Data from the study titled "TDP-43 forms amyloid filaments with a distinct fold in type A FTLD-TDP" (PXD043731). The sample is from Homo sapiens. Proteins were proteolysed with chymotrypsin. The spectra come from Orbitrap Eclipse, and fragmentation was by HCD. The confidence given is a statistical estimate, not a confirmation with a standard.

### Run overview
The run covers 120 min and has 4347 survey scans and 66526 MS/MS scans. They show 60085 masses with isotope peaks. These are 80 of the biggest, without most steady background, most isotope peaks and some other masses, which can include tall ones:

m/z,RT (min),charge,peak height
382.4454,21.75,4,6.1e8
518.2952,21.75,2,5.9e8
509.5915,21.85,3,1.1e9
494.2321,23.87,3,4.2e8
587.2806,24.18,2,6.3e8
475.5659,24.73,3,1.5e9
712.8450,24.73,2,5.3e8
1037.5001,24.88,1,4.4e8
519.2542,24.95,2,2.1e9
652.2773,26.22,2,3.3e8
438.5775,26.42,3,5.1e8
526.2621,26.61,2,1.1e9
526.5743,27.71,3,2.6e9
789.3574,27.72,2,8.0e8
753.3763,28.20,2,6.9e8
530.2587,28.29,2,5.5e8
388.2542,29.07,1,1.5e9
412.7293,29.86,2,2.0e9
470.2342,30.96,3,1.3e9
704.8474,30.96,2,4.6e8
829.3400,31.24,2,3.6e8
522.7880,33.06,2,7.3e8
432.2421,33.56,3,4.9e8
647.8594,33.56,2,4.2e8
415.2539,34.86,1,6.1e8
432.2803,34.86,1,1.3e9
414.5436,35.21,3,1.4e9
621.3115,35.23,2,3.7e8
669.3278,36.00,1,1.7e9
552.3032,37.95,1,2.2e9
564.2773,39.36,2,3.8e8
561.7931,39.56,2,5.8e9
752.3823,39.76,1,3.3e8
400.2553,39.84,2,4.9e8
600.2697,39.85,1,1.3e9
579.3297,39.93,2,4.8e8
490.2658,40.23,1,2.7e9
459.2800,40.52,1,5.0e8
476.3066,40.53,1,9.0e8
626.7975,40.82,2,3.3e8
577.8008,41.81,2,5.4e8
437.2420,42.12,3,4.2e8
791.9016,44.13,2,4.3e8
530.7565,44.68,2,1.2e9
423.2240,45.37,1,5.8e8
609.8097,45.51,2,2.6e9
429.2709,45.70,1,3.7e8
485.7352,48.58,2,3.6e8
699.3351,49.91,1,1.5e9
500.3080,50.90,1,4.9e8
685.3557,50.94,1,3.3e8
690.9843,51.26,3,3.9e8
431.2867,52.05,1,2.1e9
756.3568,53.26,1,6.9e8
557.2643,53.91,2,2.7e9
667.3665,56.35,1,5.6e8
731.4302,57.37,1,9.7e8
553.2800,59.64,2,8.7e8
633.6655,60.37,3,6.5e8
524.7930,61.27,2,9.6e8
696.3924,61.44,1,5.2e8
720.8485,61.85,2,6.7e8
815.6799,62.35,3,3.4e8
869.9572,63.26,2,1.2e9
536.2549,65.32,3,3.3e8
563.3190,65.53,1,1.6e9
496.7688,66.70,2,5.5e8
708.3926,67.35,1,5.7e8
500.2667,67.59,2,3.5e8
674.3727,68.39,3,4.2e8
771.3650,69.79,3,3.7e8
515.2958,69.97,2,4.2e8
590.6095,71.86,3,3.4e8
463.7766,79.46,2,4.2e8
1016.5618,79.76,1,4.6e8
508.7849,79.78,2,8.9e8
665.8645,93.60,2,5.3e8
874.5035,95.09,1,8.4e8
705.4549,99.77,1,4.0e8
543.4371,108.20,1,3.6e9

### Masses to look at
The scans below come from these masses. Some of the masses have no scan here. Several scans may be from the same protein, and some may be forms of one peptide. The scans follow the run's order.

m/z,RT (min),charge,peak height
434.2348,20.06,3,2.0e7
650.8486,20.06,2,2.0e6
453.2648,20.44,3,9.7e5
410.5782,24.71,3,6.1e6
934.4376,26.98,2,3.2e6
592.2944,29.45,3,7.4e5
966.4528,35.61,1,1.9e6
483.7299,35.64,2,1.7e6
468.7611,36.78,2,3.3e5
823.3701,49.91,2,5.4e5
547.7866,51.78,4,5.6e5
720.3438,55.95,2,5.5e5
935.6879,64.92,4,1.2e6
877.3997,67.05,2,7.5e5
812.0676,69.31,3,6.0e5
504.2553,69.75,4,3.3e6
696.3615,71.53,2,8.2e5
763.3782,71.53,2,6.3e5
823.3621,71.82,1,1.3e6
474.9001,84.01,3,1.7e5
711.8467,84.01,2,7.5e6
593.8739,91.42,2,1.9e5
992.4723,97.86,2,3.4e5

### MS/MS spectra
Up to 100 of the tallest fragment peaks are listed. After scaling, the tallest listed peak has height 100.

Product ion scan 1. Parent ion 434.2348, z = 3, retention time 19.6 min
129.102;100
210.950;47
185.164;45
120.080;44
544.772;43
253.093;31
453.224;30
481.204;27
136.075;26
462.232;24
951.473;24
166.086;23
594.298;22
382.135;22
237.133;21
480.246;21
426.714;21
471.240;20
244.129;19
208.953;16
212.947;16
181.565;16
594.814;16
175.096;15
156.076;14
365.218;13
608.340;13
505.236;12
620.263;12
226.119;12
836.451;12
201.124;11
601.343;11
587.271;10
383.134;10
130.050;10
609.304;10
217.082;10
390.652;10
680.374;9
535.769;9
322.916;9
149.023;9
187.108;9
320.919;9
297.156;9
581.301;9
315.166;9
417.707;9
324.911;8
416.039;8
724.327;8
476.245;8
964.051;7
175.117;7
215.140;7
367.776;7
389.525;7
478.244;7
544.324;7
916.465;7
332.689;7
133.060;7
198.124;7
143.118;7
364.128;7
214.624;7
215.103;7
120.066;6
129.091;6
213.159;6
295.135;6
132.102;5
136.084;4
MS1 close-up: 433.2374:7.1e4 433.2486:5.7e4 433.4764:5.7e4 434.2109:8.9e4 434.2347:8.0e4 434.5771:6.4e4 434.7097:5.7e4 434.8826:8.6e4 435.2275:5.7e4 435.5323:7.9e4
Matches:
* IVHDEVKDKAF (prob. 0.99)
Explained peaks: 166.09 [y1] | 365.22 [y3] | 480.25 [y4] | 608.34 [y5] | 836.45 [y7] | 951.47 [y8] | 476.25 [y8 2+] | 544.77 [y9 2+] | 213.16 [b2] | 462.23 [y4-H2O] | 535.77 [y9-H2O 2+] | 185.16 [a2] | 315.17 [int(DKA)] | 364.13 [int(HDE-H2O)] | 382.14 [int(HDE)] | 481.20 [int(VHDE)] | 120.08 [Imm-F]

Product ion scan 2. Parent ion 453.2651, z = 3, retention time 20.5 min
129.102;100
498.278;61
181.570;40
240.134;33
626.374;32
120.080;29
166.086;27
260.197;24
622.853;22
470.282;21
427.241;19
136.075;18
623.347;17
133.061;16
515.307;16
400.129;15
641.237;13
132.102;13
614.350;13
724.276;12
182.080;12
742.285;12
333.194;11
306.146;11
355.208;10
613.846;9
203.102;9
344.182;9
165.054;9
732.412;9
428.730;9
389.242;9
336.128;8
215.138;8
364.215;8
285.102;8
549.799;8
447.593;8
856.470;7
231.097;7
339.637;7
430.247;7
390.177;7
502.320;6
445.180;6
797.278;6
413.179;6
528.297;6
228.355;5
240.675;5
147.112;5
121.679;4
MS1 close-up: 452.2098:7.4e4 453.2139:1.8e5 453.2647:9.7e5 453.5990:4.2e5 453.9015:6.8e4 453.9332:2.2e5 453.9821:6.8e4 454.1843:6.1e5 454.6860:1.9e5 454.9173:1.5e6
Matches:
* ARQAAKTEIEKL (prob. 0.99)
Explained peaks: 132.10 [y1] | 260.20 [y2] | 389.24 [y3] | 502.32 [y4] | 732.41 [y6] | 427.24 [b4] | 498.28 [b5] | 626.37 [b6] | 364.22 [b7 2+] | 856.47 [b8] | 428.73 [b8 2+] | 549.80 [b10 2+] | 613.85 [b11 2+] | 355.21 [b7-H2O 2+] | 470.28 [a5] | 447.59 [precursor-NH3 3+] | 344.18 [int(TEI)] | 614.35 [b11 2+ isotope]

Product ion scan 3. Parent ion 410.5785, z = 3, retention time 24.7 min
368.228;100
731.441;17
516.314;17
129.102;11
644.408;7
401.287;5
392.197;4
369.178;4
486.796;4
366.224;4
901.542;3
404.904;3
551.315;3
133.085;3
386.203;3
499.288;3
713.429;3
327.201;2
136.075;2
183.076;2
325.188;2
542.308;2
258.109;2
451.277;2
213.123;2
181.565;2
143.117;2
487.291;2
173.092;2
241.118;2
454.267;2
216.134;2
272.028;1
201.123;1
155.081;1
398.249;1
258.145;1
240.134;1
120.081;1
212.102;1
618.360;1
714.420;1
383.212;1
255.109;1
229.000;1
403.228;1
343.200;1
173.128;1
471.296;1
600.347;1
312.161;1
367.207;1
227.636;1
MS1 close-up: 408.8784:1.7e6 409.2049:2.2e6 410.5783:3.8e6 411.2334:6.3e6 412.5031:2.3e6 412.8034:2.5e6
Matches:
* KEAGISKDRIL (prob. 0.99)
Explained peaks: 401.29 [y3] | 516.31 [y4] | 644.41 [y5] | 731.44 [y6] | 366.22 [y6 2+] | 901.54 [y8] | 451.28 [y8 2+] | 486.80 [y9 2+] | 551.32 [y10 2+] | 258.15 [b2] | 386.20 [b4] | 499.29 [b5] | 714.42 [b7] | 713.43 [y6-H2O] | 542.31 [y10-H2O 2+] | 240.13 [b2-H2O] | 241.12 [b2-NH3] | 369.18 [b4-NH3] | 471.30 [a5] | 404.90 [precursor-NH3 3+] | 258.11 [int(EAG)]

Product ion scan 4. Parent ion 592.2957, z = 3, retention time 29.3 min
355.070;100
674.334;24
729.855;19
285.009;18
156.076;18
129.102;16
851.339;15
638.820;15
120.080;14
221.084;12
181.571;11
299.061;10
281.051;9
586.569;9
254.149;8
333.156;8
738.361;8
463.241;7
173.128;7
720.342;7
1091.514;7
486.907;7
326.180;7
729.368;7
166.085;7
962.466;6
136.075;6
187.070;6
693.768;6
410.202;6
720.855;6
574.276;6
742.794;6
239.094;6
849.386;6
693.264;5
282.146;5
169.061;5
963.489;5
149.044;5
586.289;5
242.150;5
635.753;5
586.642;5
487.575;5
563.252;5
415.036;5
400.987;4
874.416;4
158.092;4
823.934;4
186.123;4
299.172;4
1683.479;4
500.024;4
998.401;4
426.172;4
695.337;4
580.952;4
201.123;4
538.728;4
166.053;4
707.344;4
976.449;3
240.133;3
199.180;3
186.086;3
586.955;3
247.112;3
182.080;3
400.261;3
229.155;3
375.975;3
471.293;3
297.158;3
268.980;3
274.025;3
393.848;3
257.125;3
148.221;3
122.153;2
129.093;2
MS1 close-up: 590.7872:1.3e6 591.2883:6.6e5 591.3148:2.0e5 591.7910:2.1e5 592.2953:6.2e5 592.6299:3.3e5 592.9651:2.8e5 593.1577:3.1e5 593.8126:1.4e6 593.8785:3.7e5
Matches:
* EGIQAGKELEEQHGIH (prob. 0.99)
Explained peaks: 156.08 [y1] | 326.18 [y3] | 463.24 [y4] | 720.34 [y6] | 849.39 [y7] | 962.47 [y8] | 1091.51 [y9] | 638.82 [y11 2+] | 674.33 [y12 2+] | 738.36 [y13 2+] | 187.07 [b2] | 574.28 [y5-NH3] | 729.37 [y13-H2O 2+] | 729.86 [y13-NH3 2+] | 169.06 [b2-H2O] | 282.15 [b3-H2O] | 410.20 [b4-H2O] | 586.29 [precursor-H2O 3+] | 257.13 [int(QAG)] | 299.17 [int(GIQ)]

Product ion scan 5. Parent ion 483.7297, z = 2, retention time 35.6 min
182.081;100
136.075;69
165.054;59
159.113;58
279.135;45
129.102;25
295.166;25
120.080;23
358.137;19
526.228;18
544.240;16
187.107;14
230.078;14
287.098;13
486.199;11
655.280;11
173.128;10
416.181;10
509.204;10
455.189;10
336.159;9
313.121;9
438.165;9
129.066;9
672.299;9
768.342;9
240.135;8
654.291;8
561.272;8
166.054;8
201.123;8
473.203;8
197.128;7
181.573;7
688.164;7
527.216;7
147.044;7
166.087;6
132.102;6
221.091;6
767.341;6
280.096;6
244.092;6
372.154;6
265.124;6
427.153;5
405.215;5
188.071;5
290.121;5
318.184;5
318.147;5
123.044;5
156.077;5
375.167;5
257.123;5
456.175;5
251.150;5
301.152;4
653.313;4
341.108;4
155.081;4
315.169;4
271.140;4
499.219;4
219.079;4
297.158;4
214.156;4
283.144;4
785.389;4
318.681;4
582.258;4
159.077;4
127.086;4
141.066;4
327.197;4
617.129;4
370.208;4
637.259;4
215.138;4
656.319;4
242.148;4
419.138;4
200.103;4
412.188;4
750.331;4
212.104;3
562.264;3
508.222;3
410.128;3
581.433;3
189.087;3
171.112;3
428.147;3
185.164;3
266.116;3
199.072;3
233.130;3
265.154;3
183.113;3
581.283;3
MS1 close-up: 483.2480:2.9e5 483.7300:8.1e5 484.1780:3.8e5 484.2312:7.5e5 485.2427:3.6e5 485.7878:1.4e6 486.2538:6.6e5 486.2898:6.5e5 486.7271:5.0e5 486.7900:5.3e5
Matches:
* SVNDGAQLY (prob. 0.99)
Explained peaks: 182.08 [y1] | 295.17 [y2] | 187.11 [b2] | 301.15 [b3] | 416.18 [b4] | 473.20 [b5] | 544.24 [b6] | 672.30 [b7] | 785.39 [b8] | 405.22 [y3-H2O] | 283.14 [b3-H2O] | 455.19 [b5-H2O] | 456.18 [b5-NH3] | 526.23 [b6-H2O] | 527.22 [b6-NH3] | 654.29 [b7-H2O] | 655.28 [b7-NH3] | 159.11 [a2] | 129.07 [int(GA)] | 200.10 [int(AQ)] | 230.08 [int(ND)] | 244.09 [int(DGA)] | 287.10 [int(NDG)] | 358.14 [int(NDGA)] | 370.21 [int(GAQL)] | 372.15 [int(DGAQ)] | 136.08 [Imm-Y]

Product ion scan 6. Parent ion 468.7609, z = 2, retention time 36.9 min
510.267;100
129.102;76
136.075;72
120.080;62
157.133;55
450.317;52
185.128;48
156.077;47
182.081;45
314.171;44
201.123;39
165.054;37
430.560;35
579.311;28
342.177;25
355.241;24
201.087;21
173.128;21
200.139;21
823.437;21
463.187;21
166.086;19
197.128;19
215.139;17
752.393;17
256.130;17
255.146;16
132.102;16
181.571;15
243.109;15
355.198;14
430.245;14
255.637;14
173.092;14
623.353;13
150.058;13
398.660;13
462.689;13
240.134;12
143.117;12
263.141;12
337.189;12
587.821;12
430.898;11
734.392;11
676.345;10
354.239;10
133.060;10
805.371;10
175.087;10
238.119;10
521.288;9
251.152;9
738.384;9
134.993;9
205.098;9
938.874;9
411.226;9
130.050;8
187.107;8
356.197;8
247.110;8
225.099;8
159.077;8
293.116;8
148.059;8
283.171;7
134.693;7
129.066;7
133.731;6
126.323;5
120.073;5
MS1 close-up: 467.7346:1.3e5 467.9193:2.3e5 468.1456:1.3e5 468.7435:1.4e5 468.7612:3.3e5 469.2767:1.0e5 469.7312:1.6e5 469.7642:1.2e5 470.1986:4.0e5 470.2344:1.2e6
Matches:
* LAELPASVH (prob. 0.99)
Explained peaks: 156.08 [y1] | 255.15 [y2] | 342.18 [y3] | 510.27 [y5] | 255.64 [y5 2+] | 623.35 [y6] | 752.39 [y7] | 823.44 [y8] | 185.13 [b2] | 314.17 [b3] | 157.13 [a2] | 238.12 [int(PAS-H2O)] | 256.13 [int(PAS)] | 355.20 [int(PASV)] | 411.23 [int(AELP)]

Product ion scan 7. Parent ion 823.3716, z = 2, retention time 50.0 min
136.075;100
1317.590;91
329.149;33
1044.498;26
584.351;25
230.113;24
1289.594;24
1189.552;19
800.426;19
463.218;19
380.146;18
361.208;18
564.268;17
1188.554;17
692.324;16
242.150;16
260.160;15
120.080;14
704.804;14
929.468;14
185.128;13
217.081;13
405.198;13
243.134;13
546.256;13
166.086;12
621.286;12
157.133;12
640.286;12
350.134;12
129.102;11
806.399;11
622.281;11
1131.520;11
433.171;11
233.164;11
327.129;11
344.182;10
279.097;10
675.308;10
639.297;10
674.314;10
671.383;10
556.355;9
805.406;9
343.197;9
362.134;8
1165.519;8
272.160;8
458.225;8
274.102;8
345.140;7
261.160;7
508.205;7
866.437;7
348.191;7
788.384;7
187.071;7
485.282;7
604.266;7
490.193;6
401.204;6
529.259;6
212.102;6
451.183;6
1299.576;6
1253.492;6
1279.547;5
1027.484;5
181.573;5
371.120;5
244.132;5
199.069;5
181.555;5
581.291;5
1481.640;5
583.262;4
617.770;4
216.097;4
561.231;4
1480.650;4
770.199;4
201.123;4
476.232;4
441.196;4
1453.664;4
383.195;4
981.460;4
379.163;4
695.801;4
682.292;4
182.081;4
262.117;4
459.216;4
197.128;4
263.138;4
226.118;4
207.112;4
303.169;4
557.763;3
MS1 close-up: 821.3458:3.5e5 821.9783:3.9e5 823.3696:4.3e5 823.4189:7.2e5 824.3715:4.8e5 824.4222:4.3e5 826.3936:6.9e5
Matches:
* RITNVSEEDSGEYF (prob. 0.99)
Explained peaks: 166.09 [y1] | 329.15 [y2] | 485.28 [b4] | 584.35 [b5] | 671.38 [b6] | 800.43 [b7] | 929.47 [b8] | 1044.50 [b9] | 1131.52 [b10] | 1188.55 [b11] | 1317.59 [b12] | 1480.65 [b13] | 1299.58 [b12-H2O] | 556.36 [a5] | 1289.59 [a12] | 274.10 [int(SGE)] | 350.13 [int(GEY)] | 120.08 [Imm-F] | 136.08 [Imm-Y] | 1189.55 [b11 isotope]

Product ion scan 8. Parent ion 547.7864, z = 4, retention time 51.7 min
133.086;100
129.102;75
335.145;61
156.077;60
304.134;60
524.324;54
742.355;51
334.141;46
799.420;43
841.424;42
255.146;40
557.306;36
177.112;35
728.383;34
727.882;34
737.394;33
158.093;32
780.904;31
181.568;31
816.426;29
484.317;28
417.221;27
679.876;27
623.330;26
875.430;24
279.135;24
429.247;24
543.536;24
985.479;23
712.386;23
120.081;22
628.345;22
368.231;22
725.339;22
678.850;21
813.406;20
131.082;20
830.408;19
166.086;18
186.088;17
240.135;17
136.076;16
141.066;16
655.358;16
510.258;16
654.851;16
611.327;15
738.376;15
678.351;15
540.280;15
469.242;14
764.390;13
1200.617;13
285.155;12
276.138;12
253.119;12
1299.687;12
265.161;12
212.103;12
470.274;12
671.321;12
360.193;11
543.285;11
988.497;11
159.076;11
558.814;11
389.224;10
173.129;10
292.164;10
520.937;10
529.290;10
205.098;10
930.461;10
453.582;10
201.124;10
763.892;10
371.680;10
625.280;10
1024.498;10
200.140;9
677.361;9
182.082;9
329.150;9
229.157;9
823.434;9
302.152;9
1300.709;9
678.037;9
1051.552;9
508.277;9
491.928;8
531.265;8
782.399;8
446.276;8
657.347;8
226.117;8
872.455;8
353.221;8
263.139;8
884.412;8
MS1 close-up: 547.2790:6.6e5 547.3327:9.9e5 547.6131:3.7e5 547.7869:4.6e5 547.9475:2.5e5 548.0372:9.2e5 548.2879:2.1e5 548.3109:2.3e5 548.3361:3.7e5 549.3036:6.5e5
Matches:
* SAKAAQASDLEKIHLDEKSF (prob. 0.99)
Explained peaks: 166.09 [y1] | 253.12 [y2] | 510.26 [y4] | 625.28 [y5] | 738.38 [y6] | 875.43 [y7] | 988.50 [y8] | 558.81 [y9 2+] | 623.33 [y10 2+] | 679.88 [y11 2+] | 453.58 [y11 3+] | 737.39 [y12 2+] | 491.93 [y12 3+] | 780.90 [y13 2+] | 520.94 [y13 3+] | 816.43 [y14 2+] | 677.36 [y18 3+] | 159.08 [b2] | 429.25 [b5] | 557.31 [b6] | 628.35 [b7] | 830.41 [b9] | 1200.62 [b12] | 657.35 [b13 2+] | 304.13 [y5-H2O 2+] | 728.38 [y12-H2O 2+] | 141.07 [b2-H2O] | 540.28 [b6-NH3] | 611.33 [b7-NH3] | 131.08 [a2] | 543.29 [precursor-H2O 4+] | 543.54 [precursor-NH3 4+] | 484.32 [int(LEKI)] | 120.08 [Imm-F]

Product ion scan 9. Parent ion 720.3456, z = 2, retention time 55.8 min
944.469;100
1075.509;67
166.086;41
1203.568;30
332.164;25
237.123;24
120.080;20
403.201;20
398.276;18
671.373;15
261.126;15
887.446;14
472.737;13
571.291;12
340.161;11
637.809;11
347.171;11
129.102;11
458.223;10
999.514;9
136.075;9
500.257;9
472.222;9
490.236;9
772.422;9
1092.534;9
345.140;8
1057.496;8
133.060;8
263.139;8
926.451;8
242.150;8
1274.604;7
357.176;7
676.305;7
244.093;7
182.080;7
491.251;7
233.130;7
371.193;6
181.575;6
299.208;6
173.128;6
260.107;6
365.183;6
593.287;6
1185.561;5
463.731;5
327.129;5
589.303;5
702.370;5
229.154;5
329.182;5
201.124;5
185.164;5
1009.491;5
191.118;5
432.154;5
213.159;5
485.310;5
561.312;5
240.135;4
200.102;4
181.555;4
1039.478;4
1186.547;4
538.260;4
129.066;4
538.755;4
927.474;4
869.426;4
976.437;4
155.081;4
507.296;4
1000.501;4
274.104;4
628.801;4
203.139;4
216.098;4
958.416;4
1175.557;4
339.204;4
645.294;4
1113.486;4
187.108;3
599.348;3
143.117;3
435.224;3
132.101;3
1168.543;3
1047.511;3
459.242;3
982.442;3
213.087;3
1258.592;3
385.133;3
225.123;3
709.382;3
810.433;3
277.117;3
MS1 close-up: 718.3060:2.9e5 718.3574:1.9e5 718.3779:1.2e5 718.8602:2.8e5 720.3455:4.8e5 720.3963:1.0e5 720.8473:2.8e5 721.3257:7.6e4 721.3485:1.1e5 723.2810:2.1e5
Matches:
* AMVTSVDGSQVQAF (prob. 0.55)
* AMVTSVDGSQQVAF (prob. 0.20)
* anything else (prob. 0.25)
Explained peaks (best match): 166.09 [y1] | 237.12 [y2] | 365.18 [y3] | 403.20 [b4] | 490.24 [b5] | 589.30 [b6] | 976.44 [b10] | 1075.51 [b11] | 1203.57 [b12] | 1274.60 [b13] | 347.17 [y3-H2O] | 472.22 [b5-H2O] | 571.29 [b6-H2O] | 1057.50 [b11-H2O] | 1185.56 [b12-H2O] | 1186.55 [b12-NH3] | 1047.51 [a11] | 332.16 [int(MVT)] | 120.08 [Imm-F]

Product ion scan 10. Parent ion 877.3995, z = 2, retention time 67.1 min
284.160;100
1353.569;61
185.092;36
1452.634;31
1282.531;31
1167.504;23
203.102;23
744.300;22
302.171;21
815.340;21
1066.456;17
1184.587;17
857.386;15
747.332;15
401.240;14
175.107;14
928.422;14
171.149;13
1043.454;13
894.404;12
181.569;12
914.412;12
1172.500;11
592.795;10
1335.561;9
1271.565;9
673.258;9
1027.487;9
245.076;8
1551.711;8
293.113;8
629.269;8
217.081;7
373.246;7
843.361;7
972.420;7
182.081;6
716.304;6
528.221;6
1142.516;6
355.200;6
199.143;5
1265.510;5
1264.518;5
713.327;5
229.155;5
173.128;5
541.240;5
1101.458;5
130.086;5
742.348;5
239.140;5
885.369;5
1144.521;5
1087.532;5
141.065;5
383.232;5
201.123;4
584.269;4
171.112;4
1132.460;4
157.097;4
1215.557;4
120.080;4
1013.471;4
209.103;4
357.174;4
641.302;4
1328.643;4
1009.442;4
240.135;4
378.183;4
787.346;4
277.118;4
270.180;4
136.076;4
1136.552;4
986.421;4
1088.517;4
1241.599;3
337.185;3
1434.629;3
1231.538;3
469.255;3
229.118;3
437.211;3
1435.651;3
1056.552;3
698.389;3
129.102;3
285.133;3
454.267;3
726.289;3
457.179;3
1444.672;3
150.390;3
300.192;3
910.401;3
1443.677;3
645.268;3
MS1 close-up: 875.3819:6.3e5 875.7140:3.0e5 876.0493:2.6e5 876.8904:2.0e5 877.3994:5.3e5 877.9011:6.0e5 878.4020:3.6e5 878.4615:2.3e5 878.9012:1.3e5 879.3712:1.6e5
Matches:
* TTVVADTGDFHAIDEY (prob. 0.99)
Explained peaks: 182.08 [y1] | 747.33 [y6] | 894.40 [y7] | 1009.44 [y8] | 1066.46 [y9] | 1167.50 [y10] | 1282.53 [y11] | 1353.57 [y12] | 1452.63 [y13] | 1551.71 [y14] | 203.10 [b2] | 302.17 [b3] | 401.24 [b4] | 1144.52 [b11] | 1215.56 [b12] | 1328.64 [b13] | 1443.68 [b14] | 293.11 [y2-H2O] | 1264.52 [y11-H2O] | 1335.56 [y12-H2O] | 1434.63 [y13-H2O] | 185.09 [b2-H2O] | 284.16 [b3-H2O] | 383.23 [b4-H2O] | 454.27 [b5-H2O] | 713.33 [b14-H2O 2+] | 175.11 [a2] | 373.25 [a4] | 171.11 [int(VA)] | 171.15 [int(VV-CO)] | 173.13 [int(TV-CO)] | 199.14 [int(VV)] | 201.12 [int(TV)] | 209.10 [int(HA)] | 217.08 [int(DT)] | 229.12 [int(ID)] | 245.08 [int(DE)] | 270.18 [int(VVA)] | 285.13 [int(FH)] | 300.19 [int(TVV)] | 469.26 [int(FHAI)] | 120.08 [Imm-F] | 136.08 [Imm-Y] | 1444.67 [b14 isotope]

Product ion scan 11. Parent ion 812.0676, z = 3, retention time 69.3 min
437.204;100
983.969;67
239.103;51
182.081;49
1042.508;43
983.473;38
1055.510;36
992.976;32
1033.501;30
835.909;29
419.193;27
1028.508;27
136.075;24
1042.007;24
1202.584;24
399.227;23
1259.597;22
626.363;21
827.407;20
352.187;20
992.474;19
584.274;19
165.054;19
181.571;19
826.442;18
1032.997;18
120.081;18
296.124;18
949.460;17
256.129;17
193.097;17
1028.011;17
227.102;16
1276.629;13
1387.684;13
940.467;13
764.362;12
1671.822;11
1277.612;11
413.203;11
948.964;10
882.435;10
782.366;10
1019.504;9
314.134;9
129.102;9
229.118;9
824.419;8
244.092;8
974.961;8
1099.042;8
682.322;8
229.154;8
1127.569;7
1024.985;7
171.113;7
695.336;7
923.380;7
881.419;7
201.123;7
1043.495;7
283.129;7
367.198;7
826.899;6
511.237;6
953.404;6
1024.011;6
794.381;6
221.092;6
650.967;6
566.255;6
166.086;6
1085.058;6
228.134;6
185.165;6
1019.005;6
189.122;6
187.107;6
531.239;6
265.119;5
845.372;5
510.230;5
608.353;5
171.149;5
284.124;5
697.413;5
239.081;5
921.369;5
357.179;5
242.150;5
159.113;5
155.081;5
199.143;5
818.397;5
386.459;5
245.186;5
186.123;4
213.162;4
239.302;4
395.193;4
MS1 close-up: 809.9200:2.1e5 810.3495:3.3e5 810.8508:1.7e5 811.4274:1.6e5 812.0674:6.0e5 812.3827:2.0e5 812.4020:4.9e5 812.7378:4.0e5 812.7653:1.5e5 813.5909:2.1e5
Matches:
* EIRVQAENDFGKGPEPESVIGY (prob. 0.99)
Explained peaks: 182.08 [y1] | 239.10 [y2] | 352.19 [y3] | 626.36 [b5] | 826.44 [b7] | 1055.51 [b9] | 1202.58 [b10] | 1259.60 [b11] | 1387.68 [b12] | 835.91 [b15 2+] | 948.96 [b17 2+] | 992.47 [b18 2+] | 1042.01 [b19 2+] | 221.09 [y2-H2O] | 608.35 [b5-H2O] | 826.90 [b15-H2O 2+] | 827.41 [b15-NH3 2+] | 983.47 [b18-H2O 2+] | 983.97 [b18-NH3 2+] | 1033.00 [b19-H2O 2+] | 1033.50 [b19-NH3 2+] | 155.08 [int(GP)] | 159.11 [int(SV-CO)] | 171.11 [int(IG)] | 186.12 [int(GK)] | 187.11 [int(SV)] | 227.10 [int(PE)] | 228.13 [int(VQ)] | 244.09 [int(EN)] | 284.12 [int(GPE)] | 296.12 [int(PES-H2O)] | 314.13 [int(PES)] | 413.20 [int(PESV)] | 120.08 [Imm-F] | 136.08 [Imm-Y] | 949.46 [b17 2+ isotope] | 992.98 [b18 2+ isotope] | 1042.51 [b19 2+ isotope]

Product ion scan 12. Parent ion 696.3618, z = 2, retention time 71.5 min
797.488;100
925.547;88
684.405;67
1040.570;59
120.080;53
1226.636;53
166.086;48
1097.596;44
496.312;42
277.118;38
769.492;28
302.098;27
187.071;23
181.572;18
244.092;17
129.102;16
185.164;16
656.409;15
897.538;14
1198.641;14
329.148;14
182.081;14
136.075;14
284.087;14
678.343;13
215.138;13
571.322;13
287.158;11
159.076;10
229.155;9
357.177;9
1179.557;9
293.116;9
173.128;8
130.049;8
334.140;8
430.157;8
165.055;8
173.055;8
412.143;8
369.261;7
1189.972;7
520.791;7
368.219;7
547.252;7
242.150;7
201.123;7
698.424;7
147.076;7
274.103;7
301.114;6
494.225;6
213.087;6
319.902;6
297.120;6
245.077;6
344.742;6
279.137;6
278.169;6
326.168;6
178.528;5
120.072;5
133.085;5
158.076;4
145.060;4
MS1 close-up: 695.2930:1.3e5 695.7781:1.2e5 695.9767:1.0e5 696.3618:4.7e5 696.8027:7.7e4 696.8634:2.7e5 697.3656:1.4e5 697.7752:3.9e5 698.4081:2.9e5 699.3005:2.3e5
Matches:
* VIRDSLLQDGEF (prob. 0.99)
Explained peaks: 166.09 [y1] | 1179.56 [y10] | 369.26 [b3] | 571.32 [b5] | 684.41 [b6] | 797.49 [b7] | 925.55 [b8] | 1040.57 [b9] | 520.79 [b9 2+] | 1097.60 [b10] | 1226.64 [b11] | 277.12 [y2-H2O] | 334.14 [y3-H2O] | 185.16 [a2] | 656.41 [a6] | 769.49 [a7] | 1198.64 [a11] | 145.06 [int(DG-CO)] | 159.08 [int(GE-CO)] | 173.06 [int(DG)] | 173.13 [int(SL-CO)] | 187.07 [int(GE)] | 201.12 [int(SL)] | 242.15 [int(LQ)] | 244.09 [int(QD)] | 284.09 [int(DGE-H2O)] | 301.11 [int(QDG)] | 302.10 [int(DGE)] | 357.18 [int(LQD)] | 430.16 [int(QDGE)] | 120.08 [Imm-F]

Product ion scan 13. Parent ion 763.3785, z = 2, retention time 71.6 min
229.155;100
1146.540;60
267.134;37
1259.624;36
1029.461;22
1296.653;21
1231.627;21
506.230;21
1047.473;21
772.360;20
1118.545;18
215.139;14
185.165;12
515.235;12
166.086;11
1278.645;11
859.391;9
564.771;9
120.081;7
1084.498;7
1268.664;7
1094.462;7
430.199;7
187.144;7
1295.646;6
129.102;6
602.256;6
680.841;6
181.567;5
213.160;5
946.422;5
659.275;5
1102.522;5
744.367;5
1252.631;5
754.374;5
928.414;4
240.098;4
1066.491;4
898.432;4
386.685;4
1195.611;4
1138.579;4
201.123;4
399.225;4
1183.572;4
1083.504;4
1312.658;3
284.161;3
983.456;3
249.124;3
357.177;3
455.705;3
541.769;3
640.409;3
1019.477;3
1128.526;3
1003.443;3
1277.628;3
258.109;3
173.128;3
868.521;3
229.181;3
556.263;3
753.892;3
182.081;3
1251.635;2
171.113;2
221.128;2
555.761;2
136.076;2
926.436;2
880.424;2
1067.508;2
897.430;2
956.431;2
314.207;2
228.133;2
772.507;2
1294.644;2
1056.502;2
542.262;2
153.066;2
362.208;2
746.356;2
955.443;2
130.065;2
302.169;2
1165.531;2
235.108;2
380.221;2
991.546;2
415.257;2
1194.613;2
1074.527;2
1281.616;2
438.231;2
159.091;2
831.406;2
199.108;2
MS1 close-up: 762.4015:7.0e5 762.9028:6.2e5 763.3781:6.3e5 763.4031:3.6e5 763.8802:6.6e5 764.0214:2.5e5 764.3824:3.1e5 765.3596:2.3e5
Matches:
* SRDNEGISSTVITF (prob. 0.99)
Explained peaks: 166.09 [y1] | 267.13 [y2] | 380.22 [y3] | 602.26 [b5] | 659.28 [b6] | 772.36 [b7] | 386.69 [b7 2+] | 859.39 [b8] | 430.20 [b8 2+] | 946.42 [b9] | 1047.47 [b10] | 1146.54 [b11] | 1259.62 [b12] | 680.84 [b13 2+] | 249.12 [y2-H2O] | 362.21 [y3-H2O] | 928.41 [b9-H2O] | 1029.46 [b10-H2O] | 515.24 [b10-H2O 2+] | 1128.53 [b11-H2O] | 564.77 [b11-H2O 2+] | 744.37 [a7] | 1019.48 [a10] | 1118.55 [a11] | 1231.63 [a12] | 754.37 [precursor-H2O 2+] | 171.11 [int(GI)] | 173.13 [int(IS-CO)] | 185.17 [int(VI-CO)] | 187.14 [int(IT-CO)] | 201.12 [int(IS)] | 213.16 [int(VI)] | 215.14 [int(IT)] | 314.21 [int(TVI)] | 415.26 [int(TVIT)] | 120.08 [Imm-F]

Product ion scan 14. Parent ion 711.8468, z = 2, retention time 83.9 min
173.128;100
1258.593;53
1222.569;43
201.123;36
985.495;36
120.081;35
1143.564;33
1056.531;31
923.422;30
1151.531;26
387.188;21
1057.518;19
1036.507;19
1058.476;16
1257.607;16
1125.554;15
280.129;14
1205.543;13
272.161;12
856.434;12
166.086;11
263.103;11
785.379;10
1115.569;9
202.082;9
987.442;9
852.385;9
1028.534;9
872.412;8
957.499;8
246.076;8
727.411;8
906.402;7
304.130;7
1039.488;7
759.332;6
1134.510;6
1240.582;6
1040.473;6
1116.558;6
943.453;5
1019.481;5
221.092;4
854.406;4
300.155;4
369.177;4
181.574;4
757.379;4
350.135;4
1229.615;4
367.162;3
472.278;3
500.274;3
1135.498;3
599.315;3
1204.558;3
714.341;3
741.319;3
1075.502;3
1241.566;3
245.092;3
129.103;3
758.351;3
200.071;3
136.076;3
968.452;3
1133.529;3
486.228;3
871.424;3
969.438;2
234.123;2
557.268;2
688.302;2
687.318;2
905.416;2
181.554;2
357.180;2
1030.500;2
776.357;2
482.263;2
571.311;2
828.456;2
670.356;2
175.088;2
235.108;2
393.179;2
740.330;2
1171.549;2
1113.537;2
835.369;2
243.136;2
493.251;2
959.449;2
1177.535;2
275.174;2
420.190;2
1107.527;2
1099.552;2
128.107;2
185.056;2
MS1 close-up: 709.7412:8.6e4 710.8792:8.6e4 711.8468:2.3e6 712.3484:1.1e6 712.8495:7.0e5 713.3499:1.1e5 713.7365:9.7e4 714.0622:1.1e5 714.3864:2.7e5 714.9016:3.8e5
Matches:
* SLADIAREEASNF (prob. 0.99)
Explained peaks: 166.09 [y1] | 280.13 [y2] | 367.16 [y3] | 852.39 [y7] | 923.42 [y8] | 1036.51 [y9] | 1151.53 [y10] | 1222.57 [y11] | 201.12 [b2] | 272.16 [b3] | 387.19 [b4] | 500.27 [b5] | 571.31 [b6] | 727.41 [b7] | 985.50 [b9] | 493.25 [b9 2+] | 1056.53 [b10] | 1143.56 [b11] | 1257.61 [b12] | 263.10 [y2-NH3] | 350.14 [y3-NH3] | 420.19 [y4-H2O] | 905.42 [y8-H2O] | 906.40 [y8-NH3] | 1019.48 [y9-NH3] | 1133.53 [y10-H2O] | 1134.51 [y10-NH3] | 1204.56 [y11-H2O] | 1205.54 [y11-NH3] | 369.18 [b4-H2O] | 482.26 [b5-H2O] | 1125.55 [b11-H2O] | 1240.58 [b12-NH3] | 173.13 [a2] | 472.28 [a5] | 957.50 [a9] | 1028.53 [a10] | 1115.57 [a11] | 1229.62 [a12] | 202.08 [int(SN)] | 300.16 [int(LAD)] | 486.23 [int(AREE)] | 120.08 [Imm-F]

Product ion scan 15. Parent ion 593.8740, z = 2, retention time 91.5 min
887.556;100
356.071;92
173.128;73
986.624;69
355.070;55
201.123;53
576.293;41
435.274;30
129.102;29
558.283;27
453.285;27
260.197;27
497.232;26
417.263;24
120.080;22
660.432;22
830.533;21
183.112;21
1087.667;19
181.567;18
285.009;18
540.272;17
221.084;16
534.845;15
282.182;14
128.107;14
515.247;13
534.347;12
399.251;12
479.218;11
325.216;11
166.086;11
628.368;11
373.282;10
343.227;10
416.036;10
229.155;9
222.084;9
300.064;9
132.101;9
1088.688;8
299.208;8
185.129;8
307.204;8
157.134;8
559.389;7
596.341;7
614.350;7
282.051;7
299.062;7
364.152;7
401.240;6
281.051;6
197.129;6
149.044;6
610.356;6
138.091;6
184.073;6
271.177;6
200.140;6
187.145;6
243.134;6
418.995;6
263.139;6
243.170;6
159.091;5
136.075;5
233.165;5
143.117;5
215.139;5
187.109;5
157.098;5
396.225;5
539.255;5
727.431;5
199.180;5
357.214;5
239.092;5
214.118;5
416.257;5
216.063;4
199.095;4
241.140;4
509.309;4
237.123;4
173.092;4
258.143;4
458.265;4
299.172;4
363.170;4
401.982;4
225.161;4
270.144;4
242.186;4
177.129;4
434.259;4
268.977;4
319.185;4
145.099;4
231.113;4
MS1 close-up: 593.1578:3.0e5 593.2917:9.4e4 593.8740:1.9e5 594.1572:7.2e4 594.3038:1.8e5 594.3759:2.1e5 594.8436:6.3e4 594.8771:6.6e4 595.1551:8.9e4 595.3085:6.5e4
Matches:
* VTVGGITSVIKL (prob. 0.99)
Explained peaks: 132.10 [y1] | 260.20 [y2] | 373.28 [y3] | 559.39 [y5] | 660.43 [y6] | 830.53 [y8] | 887.56 [y9] | 986.62 [y10] | 1087.67 [y11] | 201.12 [b2] | 357.21 [b4] | 628.37 [b7] | 242.19 [y2-H2O] | 243.17 [y2-NH3] | 435.27 [y9-H2O 2+] | 183.11 [b2-H2O] | 282.18 [b3-H2O] | 396.23 [b5-H2O] | 509.31 [b6-H2O] | 610.36 [b7-H2O] | 173.13 [a2] | 214.12 [int(VGG)] | 258.14 [int(TVG)] | 401.24 [int(ITSV)]

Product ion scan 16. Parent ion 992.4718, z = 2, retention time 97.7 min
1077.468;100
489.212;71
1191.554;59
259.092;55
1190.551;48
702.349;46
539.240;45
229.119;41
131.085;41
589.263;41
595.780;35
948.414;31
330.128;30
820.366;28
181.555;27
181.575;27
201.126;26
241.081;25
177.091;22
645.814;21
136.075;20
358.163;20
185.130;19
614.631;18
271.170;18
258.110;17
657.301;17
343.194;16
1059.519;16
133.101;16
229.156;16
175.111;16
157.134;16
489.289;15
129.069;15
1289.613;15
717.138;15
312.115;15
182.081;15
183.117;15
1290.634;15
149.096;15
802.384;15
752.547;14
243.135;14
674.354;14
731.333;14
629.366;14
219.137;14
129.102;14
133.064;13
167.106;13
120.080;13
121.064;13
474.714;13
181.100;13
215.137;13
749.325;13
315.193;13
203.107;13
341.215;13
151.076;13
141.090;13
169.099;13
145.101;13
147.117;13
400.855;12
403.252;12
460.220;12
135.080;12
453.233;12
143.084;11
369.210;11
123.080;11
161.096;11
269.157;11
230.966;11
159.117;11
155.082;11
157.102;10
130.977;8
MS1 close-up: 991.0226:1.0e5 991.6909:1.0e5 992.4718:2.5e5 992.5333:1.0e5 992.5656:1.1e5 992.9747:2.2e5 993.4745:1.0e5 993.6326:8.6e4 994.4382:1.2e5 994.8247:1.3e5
Matches:
* AAAQM(ox)PAYQELVEEAIAY (prob. 0.99)
Explained peaks: 182.08 [y1] | 489.21 [b5] | 657.30 [b7] | 820.37 [b8] | 1077.47 [b10] | 1190.55 [b11] | 1289.61 [b12] | 330.13 [int(EEA)] | 358.16 [int(VEE)] | 460.22 [int(PAYQ)] | 589.26 [int(PAYQE)] | 702.35 [int(PAYQEL)] | 136.08 [Imm-Y] | 1191.55 [b11 isotope]

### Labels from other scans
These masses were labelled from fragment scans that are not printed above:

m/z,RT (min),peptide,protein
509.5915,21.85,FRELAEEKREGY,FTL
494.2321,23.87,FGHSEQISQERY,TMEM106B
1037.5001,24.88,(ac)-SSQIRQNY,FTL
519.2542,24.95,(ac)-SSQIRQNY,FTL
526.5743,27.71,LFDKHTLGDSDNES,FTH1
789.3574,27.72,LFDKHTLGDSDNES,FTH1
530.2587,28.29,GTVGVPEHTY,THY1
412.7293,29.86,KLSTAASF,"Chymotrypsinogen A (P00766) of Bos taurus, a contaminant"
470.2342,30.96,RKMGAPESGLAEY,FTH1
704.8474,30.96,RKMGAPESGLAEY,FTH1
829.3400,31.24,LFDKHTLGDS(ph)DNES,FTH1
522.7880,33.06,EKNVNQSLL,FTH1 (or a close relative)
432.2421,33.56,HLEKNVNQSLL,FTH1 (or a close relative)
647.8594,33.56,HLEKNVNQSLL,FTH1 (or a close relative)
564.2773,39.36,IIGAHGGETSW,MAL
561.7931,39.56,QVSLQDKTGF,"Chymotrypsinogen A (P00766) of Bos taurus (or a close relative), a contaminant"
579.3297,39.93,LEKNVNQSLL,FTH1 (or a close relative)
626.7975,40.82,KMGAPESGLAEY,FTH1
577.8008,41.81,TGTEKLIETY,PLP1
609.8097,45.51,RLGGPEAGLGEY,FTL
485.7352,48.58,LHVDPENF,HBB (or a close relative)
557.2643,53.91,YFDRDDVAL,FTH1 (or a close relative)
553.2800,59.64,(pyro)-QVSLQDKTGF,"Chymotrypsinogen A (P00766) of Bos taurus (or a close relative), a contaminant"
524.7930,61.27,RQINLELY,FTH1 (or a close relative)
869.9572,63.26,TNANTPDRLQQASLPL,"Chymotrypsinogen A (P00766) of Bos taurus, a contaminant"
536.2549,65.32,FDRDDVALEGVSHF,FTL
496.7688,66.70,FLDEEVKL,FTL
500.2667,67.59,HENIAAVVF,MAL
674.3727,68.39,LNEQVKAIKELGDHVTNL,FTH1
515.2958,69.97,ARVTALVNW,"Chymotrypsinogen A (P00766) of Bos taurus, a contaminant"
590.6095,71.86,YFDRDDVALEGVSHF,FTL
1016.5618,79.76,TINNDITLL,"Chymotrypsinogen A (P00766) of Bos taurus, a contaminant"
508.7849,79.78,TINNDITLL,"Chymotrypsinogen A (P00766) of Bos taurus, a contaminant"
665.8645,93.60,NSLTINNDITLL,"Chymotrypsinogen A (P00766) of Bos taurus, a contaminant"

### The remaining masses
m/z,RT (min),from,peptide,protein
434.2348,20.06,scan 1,IVHDEVKDKAF,PSMA3
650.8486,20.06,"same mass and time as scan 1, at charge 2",IVHDEVKDKAF,PSMA3
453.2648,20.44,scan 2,ARQAAKTEIEKL,PSMA3
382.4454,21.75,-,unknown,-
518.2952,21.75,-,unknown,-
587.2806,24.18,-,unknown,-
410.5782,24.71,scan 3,KEAGISKDRIL,TALDO1
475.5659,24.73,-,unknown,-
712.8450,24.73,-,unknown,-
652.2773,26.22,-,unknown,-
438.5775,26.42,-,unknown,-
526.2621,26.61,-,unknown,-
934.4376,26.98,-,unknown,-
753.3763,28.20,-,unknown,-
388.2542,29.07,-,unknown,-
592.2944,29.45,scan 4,EGIQAGKELEEQHGIH,TALDO1
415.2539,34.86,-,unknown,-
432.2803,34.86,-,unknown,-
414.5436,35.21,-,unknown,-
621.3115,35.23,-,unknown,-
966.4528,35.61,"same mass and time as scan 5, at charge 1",SVNDGAQLY,PSMA3
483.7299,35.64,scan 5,SVNDGAQLY,PSMA3
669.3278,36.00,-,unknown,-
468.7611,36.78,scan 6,LAELPASVH,FLOT2
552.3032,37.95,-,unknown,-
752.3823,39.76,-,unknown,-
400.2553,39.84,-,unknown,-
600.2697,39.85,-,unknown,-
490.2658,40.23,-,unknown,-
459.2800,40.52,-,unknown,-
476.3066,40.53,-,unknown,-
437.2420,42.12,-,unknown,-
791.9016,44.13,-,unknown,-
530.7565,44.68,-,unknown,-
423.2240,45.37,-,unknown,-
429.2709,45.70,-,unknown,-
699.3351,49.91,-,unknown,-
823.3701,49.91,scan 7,RITNVSEEDSGEYF,NFASC
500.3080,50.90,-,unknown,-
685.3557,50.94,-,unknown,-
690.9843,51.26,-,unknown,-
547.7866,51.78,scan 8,SAKAAQASDLEKIHLDEKSF,TALDO1
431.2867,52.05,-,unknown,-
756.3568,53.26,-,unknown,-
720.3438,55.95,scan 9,AMVTSVDGSQVQAF (uncertain),-
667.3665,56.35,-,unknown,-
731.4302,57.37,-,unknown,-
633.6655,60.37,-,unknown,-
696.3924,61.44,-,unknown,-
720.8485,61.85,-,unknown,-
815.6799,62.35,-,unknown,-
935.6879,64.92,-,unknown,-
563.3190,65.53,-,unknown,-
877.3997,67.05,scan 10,TTVVADTGDFHAIDEY,TALDO1
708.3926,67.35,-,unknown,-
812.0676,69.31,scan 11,EIRVQAENDFGKGPEPESVIGY,NFASC
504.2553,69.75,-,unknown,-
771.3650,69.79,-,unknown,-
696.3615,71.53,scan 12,VIRDSLLQDGEF,PFN1
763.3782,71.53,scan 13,SRDNEGISSTVITF,NFASC
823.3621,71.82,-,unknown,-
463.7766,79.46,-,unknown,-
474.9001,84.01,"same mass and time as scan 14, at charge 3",SLADIAREEASNF,PSMA3
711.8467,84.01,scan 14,SLADIAREEASNF,PSMA3
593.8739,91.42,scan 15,VTVGGITSVIKL,SCCPDH
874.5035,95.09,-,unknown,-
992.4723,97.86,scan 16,AAAQM(ox)PAYQELVEEAIAY,TALDO1
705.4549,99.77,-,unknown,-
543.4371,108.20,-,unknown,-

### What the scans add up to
- Scans 1, 2, 5 and 14: 4 peptides of Proteasome subunit alpha type-3 (PSMA3, P25788). These scans cover residues 87-99, 142-150, 169-180 and 200-210 of its 255 residues.
- Scans 3, 4, 8, 10 and 16: 5 peptides of Transaldolase (TALDO1, P37837). These scans cover residues 22-37, 51-68, 130-140, 148-163 and 275-294 of its 337 residues.
- Scans 7, 11 and 13: 3 peptides of Neurofascin (NFASC, O94856). These scans cover residues 302-315, 798-819 and 1186-1199 of its 1347 residues.